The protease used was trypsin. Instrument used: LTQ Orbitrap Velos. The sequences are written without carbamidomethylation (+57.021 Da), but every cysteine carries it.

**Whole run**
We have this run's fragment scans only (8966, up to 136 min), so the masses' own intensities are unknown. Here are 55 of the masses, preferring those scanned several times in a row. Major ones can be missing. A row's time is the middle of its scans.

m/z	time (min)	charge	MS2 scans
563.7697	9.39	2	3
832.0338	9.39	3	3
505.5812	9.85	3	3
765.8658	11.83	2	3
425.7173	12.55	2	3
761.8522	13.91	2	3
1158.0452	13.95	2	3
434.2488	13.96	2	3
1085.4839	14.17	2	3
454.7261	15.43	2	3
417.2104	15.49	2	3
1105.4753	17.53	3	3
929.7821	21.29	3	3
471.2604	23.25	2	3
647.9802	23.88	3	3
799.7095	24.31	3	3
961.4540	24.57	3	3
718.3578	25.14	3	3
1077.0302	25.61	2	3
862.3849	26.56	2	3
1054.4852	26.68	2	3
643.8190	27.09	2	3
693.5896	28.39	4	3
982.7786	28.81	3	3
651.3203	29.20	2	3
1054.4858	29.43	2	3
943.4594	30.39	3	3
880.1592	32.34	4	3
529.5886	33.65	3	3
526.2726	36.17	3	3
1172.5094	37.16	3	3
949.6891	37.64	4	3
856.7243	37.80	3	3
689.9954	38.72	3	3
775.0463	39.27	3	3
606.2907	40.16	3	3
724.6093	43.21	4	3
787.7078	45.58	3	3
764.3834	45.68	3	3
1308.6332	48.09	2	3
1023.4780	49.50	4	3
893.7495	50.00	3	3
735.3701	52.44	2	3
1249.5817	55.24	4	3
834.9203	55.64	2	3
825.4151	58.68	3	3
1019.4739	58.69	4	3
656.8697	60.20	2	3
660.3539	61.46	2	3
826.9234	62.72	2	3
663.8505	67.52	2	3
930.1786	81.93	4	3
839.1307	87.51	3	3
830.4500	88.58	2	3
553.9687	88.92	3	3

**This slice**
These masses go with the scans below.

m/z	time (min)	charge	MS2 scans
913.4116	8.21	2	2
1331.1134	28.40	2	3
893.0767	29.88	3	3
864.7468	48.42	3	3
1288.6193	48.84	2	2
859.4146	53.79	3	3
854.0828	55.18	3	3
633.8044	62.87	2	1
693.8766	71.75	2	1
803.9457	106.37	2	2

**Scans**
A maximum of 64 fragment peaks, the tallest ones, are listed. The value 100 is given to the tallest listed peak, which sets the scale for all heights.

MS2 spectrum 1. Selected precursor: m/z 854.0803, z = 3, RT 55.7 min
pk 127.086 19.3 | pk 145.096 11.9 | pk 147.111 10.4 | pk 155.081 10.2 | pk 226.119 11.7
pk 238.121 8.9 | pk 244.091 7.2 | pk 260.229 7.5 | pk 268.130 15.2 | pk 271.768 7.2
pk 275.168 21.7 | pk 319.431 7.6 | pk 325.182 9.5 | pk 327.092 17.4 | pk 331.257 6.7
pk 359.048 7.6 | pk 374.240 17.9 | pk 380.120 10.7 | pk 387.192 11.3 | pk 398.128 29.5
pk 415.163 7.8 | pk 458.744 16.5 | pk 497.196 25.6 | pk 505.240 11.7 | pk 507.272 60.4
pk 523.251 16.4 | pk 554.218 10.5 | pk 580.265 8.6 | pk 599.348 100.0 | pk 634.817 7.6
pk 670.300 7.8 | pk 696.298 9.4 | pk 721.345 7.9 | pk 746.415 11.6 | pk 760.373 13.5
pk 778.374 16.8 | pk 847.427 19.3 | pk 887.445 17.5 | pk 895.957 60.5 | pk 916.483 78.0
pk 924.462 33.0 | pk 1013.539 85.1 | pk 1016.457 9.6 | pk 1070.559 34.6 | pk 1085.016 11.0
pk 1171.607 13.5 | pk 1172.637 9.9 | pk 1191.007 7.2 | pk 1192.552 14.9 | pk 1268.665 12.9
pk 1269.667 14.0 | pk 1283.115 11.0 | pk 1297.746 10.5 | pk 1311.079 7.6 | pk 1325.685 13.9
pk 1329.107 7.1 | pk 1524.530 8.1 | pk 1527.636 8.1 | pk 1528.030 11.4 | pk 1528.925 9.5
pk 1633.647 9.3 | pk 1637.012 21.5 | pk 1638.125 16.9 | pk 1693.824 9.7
Best candidate: GNDGAVGAAGPP(+15.99)GPTGPTGPP(+15.99)GFPGAVGAK
Certainty: leaning, 65%
Identified fragments:
y1	147.111
y3	275.168
y4	374.240
y7	599.348
y8	746.415
y10	916.483
y10++	458.744
y11	1013.539
y11++	507.272
y12	1070.559
y13	1171.607
y14	1268.665
y15	1325.685
y19	1693.824
y19++	847.427
y20++	895.957
y21++	924.462
b5	415.163
y20-NH3++	887.445
b4-NH3	327.092
b5-NH3	398.128
b6-NH3	497.196
b7-NH3	554.218
b9-NH3	696.298
int. GP-CO	127.086
int. GP	155.081
int. AGP	226.119
int. DGA	244.091
int. GPP(+15.99)	268.130
int. PP(+15.99)GPTG	523.251
y14 isotope	1269.667

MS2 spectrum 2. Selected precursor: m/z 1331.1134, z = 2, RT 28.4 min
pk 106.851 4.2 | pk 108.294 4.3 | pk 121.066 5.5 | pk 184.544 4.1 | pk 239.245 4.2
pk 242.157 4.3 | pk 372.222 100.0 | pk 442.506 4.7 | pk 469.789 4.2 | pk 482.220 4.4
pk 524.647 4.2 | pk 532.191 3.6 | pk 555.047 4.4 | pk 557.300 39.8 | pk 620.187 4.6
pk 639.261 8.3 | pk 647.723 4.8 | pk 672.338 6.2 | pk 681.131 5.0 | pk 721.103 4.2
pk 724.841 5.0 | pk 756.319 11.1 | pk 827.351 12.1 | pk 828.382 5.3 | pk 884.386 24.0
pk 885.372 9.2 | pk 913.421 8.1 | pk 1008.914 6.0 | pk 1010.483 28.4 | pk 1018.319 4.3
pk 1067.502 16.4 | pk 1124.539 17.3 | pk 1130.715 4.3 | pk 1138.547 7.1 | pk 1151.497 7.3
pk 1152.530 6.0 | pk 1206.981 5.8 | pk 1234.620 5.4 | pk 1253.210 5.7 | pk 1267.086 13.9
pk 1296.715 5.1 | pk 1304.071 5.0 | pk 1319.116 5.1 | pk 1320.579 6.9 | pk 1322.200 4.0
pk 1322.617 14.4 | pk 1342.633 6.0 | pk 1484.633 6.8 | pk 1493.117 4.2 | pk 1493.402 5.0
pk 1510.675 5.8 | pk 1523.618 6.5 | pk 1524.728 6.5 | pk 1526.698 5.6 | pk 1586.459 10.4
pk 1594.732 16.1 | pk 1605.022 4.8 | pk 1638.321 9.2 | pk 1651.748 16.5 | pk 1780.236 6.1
Best candidate: GAP(+15.99)GDRGEAGPP(+15.99)GPAGFAGPP(+15.99)GADGQPGAK
Certainty: doubtful, 35%
Identified fragments:
y4	372.222
y6	557.300
y7	672.338
y10	913.421
y11	1010.483
y12	1067.502
y13	1138.547
y15	1342.633
y25++	1124.539
y28++	1267.086
b8	756.319
b9	827.351
b10	884.386
b13	1151.497
b18	1594.732
b19	1651.748
parent-NH3++	1322.617

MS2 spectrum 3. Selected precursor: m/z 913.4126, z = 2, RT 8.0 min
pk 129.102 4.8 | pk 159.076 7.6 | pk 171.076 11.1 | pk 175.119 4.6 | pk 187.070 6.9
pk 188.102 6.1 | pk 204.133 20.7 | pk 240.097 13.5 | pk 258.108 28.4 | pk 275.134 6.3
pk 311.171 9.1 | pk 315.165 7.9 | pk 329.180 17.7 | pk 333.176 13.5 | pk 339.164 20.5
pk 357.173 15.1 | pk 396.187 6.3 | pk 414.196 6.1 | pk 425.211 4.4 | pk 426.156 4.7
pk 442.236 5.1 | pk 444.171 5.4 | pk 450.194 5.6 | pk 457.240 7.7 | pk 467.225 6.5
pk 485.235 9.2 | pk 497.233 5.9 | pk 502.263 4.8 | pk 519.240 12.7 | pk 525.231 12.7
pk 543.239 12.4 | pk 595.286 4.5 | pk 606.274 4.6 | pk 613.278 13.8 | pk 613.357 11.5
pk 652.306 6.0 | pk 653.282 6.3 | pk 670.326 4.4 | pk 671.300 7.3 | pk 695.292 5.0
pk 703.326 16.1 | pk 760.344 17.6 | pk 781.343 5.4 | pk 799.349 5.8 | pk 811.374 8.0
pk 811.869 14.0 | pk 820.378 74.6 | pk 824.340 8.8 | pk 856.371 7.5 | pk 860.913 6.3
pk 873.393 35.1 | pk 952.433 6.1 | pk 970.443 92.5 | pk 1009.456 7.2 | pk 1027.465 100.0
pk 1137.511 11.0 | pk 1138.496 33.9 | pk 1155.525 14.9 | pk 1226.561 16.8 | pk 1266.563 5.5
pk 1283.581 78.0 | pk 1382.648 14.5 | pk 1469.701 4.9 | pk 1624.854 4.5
Best candidate: GEP(+15.99)GSVGAQGPP(+15.99)GPSGEEGK
Certainty: leaning, 70%
Identified fragments:
y2	204.133
y3	333.176
y5	519.240
y6	606.274
y7	703.326
y8	760.344
y9	873.393
y10	970.443
y11	1027.465
y12	1155.525
y13	1226.561
y14	1283.581
y15	1382.648
y18++	820.378
b2	187.070
b5	444.171
b6	543.239
b8	671.300
b9	799.349
b10	856.371
y1-H2O	129.102
y3-H2O	315.165
y10-H2O	952.433
y11-H2O	1009.456
y12-H2O	1137.511
y12-NH3	1138.496
y14-NH3	1266.563
y18-H2O++	811.374
y18-NH3++	811.869
b5-H2O	426.156
b6-H2O	525.231
b8-H2O	653.282
b9-H2O	781.343
a2	159.076
int. P(+15.99)G	171.076
int. P(+15.99)GS-H2O	240.097
int. P(+15.99)GS	258.108
int. P(+15.99)GSV	357.173
int. QGPP(+15.99)	396.187
int. P(+15.99)GSVG	414.196
int. P(+15.99)GSVGA	485.235

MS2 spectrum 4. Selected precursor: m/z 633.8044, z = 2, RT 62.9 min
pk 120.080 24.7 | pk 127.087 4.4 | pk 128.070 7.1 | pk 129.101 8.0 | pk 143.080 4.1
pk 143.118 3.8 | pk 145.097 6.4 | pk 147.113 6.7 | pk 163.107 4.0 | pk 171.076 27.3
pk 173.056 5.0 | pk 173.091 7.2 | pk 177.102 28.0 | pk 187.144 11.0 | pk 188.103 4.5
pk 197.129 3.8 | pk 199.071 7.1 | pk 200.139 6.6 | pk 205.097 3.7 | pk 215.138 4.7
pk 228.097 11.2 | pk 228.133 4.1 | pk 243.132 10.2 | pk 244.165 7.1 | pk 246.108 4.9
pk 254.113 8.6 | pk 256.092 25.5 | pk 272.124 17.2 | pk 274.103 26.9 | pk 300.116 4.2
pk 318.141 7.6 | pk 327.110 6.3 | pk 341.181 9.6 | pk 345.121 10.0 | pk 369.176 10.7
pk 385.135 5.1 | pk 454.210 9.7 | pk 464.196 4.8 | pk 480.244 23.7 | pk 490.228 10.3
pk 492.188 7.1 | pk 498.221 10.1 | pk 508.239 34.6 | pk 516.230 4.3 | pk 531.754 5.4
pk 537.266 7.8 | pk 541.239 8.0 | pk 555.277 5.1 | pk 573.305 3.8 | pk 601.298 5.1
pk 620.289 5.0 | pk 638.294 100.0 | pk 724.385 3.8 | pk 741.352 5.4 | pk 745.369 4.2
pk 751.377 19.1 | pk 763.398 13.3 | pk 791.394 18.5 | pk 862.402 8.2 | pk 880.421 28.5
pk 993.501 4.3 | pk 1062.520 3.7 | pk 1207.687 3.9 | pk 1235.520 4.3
Best candidate: DGTIEIPSCFK
Certainty: confident, 99%
Identified fragments:
y1	147.113
y3	454.210
y4	541.239
y5	638.294
y6	751.377
y7	880.421
y8	993.501
b2	173.056
b3	274.103
b5	516.230
y1-H2O	129.101
y5-H2O	620.289
y7-H2O	862.402
b3-H2O	256.092
b4-H2O	369.176
b5-H2O	498.221
a3	246.108
int. TI-CO	187.144
int. TI-H2O	197.129
int. TI	215.138
int. IE	243.132
int. PSC-H2O	327.110
int. PSC	345.121
int. PSCF	492.188
imm F	120.080

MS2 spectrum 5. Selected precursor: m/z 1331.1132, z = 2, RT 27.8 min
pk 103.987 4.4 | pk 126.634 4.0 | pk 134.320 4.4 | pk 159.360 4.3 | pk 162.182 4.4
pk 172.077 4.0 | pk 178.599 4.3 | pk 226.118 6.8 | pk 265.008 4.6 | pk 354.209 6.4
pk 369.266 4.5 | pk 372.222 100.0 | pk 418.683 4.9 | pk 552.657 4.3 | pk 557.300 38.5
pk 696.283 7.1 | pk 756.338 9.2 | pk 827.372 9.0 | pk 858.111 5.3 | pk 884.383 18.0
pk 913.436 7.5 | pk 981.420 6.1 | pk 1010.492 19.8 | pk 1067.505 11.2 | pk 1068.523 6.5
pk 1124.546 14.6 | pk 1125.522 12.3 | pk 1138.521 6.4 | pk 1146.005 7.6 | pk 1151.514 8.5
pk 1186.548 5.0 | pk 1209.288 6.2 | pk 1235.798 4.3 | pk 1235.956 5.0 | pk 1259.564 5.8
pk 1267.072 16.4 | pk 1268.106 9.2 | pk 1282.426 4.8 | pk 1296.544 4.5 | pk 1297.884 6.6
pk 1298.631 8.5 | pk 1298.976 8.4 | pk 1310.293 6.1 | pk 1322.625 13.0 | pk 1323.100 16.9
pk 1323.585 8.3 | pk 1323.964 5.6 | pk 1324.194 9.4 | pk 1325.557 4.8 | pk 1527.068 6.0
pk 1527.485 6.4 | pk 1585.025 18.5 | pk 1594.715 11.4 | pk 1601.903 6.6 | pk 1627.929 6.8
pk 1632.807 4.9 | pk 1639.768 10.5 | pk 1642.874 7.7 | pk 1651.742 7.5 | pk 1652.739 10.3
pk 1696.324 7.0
Best candidate: GAP(+15.99)GDRGEAGPP(+15.99)GPAGFAGPP(+15.99)GADGQPGAK
Certainty: doubtful, 35%
Identified fragments:
y4	372.222
y6	557.300
y10	913.436
y11	1010.492
y12	1067.505
y25++	1124.546
y28++	1267.072
b8	756.338
b9	827.372
b10	884.383
b11	981.420
b13	1151.514
b18	1594.715
b19	1651.742
y4-H2O	354.209
parent-NH3++	1322.625
int. QP	226.118
b19 isotope	1652.739

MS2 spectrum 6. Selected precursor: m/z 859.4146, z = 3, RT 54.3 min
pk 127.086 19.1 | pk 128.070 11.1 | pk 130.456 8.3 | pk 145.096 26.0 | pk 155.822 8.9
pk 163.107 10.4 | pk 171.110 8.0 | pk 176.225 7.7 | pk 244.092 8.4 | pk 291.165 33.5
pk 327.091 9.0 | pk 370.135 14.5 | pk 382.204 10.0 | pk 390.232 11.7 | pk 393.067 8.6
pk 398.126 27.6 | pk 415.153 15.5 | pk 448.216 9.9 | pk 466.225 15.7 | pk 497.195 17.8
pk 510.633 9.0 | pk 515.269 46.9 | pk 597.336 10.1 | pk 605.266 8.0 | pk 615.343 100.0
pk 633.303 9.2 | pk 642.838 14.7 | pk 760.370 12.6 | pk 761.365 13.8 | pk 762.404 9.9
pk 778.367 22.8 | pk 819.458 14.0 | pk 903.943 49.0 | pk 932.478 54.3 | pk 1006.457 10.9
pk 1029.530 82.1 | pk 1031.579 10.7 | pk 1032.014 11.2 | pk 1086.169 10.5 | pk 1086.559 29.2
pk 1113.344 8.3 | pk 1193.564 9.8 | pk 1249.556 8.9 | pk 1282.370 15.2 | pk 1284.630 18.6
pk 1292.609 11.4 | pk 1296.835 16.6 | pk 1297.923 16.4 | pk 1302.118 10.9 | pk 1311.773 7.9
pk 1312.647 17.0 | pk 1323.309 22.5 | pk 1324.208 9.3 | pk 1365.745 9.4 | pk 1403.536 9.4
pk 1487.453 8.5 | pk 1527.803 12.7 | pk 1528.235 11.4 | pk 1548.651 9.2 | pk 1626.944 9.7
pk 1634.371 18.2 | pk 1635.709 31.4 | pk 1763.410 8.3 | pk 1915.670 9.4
Best candidate: no confident match

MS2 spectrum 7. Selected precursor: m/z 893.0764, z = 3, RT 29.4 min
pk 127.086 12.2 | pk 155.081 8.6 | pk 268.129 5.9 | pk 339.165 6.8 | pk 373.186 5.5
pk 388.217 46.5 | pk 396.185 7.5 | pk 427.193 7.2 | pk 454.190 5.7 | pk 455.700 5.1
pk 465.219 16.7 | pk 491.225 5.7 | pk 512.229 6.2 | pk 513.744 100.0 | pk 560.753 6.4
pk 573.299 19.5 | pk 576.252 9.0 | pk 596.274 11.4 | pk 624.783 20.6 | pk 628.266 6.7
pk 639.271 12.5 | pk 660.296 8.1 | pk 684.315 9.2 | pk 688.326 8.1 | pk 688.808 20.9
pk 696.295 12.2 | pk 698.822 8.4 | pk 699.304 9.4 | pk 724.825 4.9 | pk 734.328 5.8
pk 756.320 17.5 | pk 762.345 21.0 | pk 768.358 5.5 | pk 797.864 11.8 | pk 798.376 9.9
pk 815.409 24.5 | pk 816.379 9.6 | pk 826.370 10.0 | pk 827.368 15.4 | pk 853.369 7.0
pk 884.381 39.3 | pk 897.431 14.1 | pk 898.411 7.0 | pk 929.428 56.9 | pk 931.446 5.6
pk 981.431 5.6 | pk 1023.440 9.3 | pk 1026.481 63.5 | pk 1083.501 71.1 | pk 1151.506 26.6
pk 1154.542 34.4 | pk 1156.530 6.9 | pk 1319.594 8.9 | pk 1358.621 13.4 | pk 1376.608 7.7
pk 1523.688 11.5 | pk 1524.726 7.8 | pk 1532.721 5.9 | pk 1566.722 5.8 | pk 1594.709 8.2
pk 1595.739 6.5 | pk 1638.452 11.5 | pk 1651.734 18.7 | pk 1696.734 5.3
Best candidate: GAP(+15.99)GDRGEAGPP(+15.99)GPAGFAGPP(+15.99)GADGQP(+15.99)GAK
Certainty: leaning, 65%
Identified fragments:
y4	388.217
y6	573.299
y7	688.326
y9	816.379
y10	929.428
y10++	465.219
y11	1026.481
y11++	513.744
y12	1083.501
y13	1154.542
y15	1358.621
y20++	897.431
b8	756.320
b9	827.368
b10	884.381
b11	981.431
b11++	491.225
b13	1151.506
b13++	576.252
b14++	624.783
b15	1319.594
b15++	660.296
b16	1376.608
b16++	688.808
b17	1523.688
b17++	762.345
b18	1594.709
b18++	797.864
b19	1651.734
b19++	826.370
y9-H2O	798.376
y18-NH3	1566.722
int. GP-CO	127.086
int. GP	155.081
int. GPP(+15.99)	268.129
int. AGPP(+15.99)	339.165
int. PAGF	373.186
int. P(+15.99)GPAG	396.185
int. PP(+15.99)GAD	454.190
int. P(+15.99)GDRGE	628.266

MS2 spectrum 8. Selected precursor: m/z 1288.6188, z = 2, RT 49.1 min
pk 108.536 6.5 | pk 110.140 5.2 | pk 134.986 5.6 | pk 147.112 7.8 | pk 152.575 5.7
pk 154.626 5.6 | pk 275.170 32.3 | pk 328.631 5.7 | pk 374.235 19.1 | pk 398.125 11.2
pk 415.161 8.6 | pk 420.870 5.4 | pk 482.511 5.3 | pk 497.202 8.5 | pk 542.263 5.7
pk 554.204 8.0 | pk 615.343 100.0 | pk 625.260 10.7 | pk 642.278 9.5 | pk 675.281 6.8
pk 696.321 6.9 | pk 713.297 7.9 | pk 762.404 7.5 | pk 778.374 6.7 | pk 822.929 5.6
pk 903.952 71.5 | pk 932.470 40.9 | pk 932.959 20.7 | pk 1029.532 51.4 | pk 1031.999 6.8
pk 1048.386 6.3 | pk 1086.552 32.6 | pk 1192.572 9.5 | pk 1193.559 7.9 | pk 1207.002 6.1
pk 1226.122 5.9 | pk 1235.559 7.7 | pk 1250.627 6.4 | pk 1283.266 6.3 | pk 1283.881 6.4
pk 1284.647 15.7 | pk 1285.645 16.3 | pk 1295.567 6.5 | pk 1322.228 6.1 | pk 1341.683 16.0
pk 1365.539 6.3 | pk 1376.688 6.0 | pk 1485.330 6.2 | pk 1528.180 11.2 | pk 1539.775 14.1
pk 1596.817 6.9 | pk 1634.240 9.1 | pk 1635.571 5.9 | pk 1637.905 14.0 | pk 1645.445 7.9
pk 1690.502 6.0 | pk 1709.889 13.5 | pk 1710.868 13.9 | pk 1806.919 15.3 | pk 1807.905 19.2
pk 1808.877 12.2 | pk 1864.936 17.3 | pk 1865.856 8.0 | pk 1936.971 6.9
Best candidate: GNDGAVGAAGPP(+15.99)GPTGPTGPP(+15.99)GFP(+15.99)GAVGAK
Certainty: leaning, 70%
Identified fragments:
y1	147.112
y3	275.170
y4	374.235
y7	615.343
y8	762.404
y10	932.470
y11	1029.532
y12	1086.552
y14	1284.647
y15	1341.683
y17	1539.775
y18	1596.817
y20	1806.919
y20++	903.952
y24++	1031.999
b5	415.161
b8	642.278
b15	1235.559
b5-NH3	398.125
b6-NH3	497.202
b8-NH3	625.260
y14 isotope	1285.645

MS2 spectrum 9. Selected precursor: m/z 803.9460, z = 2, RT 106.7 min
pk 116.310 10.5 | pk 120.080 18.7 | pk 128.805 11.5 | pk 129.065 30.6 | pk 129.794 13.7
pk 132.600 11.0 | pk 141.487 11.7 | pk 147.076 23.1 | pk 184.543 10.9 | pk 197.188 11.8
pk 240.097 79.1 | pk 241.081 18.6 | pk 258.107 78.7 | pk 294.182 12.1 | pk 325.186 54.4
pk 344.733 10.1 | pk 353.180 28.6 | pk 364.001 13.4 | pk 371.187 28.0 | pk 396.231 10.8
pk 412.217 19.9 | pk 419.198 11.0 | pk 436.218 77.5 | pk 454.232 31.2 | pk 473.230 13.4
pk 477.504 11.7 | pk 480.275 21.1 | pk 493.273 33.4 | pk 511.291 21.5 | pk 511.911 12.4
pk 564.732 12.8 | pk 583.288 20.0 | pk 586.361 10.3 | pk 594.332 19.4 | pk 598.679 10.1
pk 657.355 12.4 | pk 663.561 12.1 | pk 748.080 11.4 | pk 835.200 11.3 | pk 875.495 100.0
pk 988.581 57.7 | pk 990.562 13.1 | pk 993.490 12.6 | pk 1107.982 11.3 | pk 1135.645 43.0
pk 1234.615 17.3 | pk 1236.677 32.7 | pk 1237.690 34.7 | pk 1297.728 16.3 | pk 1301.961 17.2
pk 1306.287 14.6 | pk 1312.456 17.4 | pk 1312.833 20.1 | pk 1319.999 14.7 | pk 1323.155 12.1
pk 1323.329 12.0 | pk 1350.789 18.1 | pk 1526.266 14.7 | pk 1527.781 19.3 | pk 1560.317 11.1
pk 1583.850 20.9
Best candidate: EQLTFLAPLNSVFK
Certainty: confident, 99%
Identified fragments:
y2	294.182
y4	480.275
y5	594.332
y8	875.495
y9	988.581
y10	1135.645
y11	1236.677
b2	258.107
b3	371.187
b2-H2O	240.097
b2-NH3	241.081
b3-H2O	353.180
b4-H2O	454.232
int. PLN	325.186
int. PLNS	412.217
imm F	120.080
y11 isotope	1237.690

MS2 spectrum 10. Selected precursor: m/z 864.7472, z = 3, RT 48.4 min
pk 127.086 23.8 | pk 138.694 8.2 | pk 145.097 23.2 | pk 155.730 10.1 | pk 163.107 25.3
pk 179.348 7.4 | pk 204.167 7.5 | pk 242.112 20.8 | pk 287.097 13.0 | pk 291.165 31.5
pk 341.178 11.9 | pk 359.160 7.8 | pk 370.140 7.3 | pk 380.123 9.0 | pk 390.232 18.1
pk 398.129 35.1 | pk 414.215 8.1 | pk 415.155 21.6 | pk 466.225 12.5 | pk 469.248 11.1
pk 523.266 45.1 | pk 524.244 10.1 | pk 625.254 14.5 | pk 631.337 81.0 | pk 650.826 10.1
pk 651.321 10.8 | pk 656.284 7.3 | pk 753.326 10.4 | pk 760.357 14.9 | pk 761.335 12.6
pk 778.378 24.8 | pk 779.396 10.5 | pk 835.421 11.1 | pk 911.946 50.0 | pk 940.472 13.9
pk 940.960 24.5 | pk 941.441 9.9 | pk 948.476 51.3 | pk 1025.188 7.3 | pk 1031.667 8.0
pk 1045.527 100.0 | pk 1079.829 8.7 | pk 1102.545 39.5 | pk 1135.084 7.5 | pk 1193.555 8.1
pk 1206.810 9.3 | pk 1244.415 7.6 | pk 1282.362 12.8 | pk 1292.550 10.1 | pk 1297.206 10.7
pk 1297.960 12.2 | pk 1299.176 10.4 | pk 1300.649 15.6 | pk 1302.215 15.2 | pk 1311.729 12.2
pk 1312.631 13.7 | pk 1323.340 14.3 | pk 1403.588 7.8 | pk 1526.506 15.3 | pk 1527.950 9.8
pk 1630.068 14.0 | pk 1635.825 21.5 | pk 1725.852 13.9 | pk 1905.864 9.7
Best candidate: unassigned

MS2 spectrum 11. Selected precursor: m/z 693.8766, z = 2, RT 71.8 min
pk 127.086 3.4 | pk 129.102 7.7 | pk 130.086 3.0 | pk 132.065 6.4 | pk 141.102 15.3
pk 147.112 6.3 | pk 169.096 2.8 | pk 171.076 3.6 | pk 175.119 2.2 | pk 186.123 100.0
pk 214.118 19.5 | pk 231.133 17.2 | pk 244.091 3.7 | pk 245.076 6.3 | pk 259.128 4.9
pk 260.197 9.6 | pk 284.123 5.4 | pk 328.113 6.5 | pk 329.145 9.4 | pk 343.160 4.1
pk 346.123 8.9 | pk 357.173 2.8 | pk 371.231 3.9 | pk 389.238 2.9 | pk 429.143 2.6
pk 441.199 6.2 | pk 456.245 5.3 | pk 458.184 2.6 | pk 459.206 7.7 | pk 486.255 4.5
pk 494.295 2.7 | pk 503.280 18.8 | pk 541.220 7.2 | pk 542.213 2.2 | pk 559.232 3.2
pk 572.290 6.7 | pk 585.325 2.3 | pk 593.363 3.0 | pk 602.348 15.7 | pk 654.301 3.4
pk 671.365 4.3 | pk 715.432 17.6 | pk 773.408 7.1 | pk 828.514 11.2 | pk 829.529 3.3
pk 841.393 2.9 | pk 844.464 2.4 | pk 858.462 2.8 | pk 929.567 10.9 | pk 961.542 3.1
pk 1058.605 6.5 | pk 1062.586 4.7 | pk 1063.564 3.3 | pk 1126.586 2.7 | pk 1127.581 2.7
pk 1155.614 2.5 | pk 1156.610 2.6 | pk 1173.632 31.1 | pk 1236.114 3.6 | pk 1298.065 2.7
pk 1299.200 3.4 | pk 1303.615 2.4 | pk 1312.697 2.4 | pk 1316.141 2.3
Best candidate: EVNDTLLVNELK
Certainty: confident, 99%
Identified fragments:
y1	147.112
y2	260.197
y3	389.238
y4	503.280
y5	602.348
y6	715.432
y7	828.514
y8	929.567
b3	343.160
b4	458.184
b5	559.232
y1-H2O	129.102
y1-NH3	130.086
y3-H2O	371.231
y4-NH3	486.255
y5-NH3	585.325
b5-H2O	541.220
b6-H2O	654.301
int. VND	329.145
int. NEL	357.173
int. LVNE	456.245

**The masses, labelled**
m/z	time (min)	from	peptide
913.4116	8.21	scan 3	GEP(+15.99)GSVGAQGPP(+15.99)GPSGEEGK (uncertain)
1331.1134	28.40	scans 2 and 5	GAP(+15.99)GDRGEAGPP(+15.99)GPAGFAGPP(+15.99)GADGQPGAK (only a guess)
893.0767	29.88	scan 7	GAP(+15.99)GDRGEAGPP(+15.99)GPAGFAGPP(+15.99)GADGQP(+15.99)GAK (uncertain)
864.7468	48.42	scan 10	unassigned
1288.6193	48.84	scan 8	GNDGAVGAAGPP(+15.99)GPTGPTGPP(+15.99)GFP(+15.99)GAVGAK (uncertain)
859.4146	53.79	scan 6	unassigned
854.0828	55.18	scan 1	GNDGAVGAAGPP(+15.99)GPTGPTGPP(+15.99)GFPGAVGAK (uncertain)
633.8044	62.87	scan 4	DGTIEIPSCFK
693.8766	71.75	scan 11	EVNDTLLVNELK
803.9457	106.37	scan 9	EQLTFLAPLNSVFK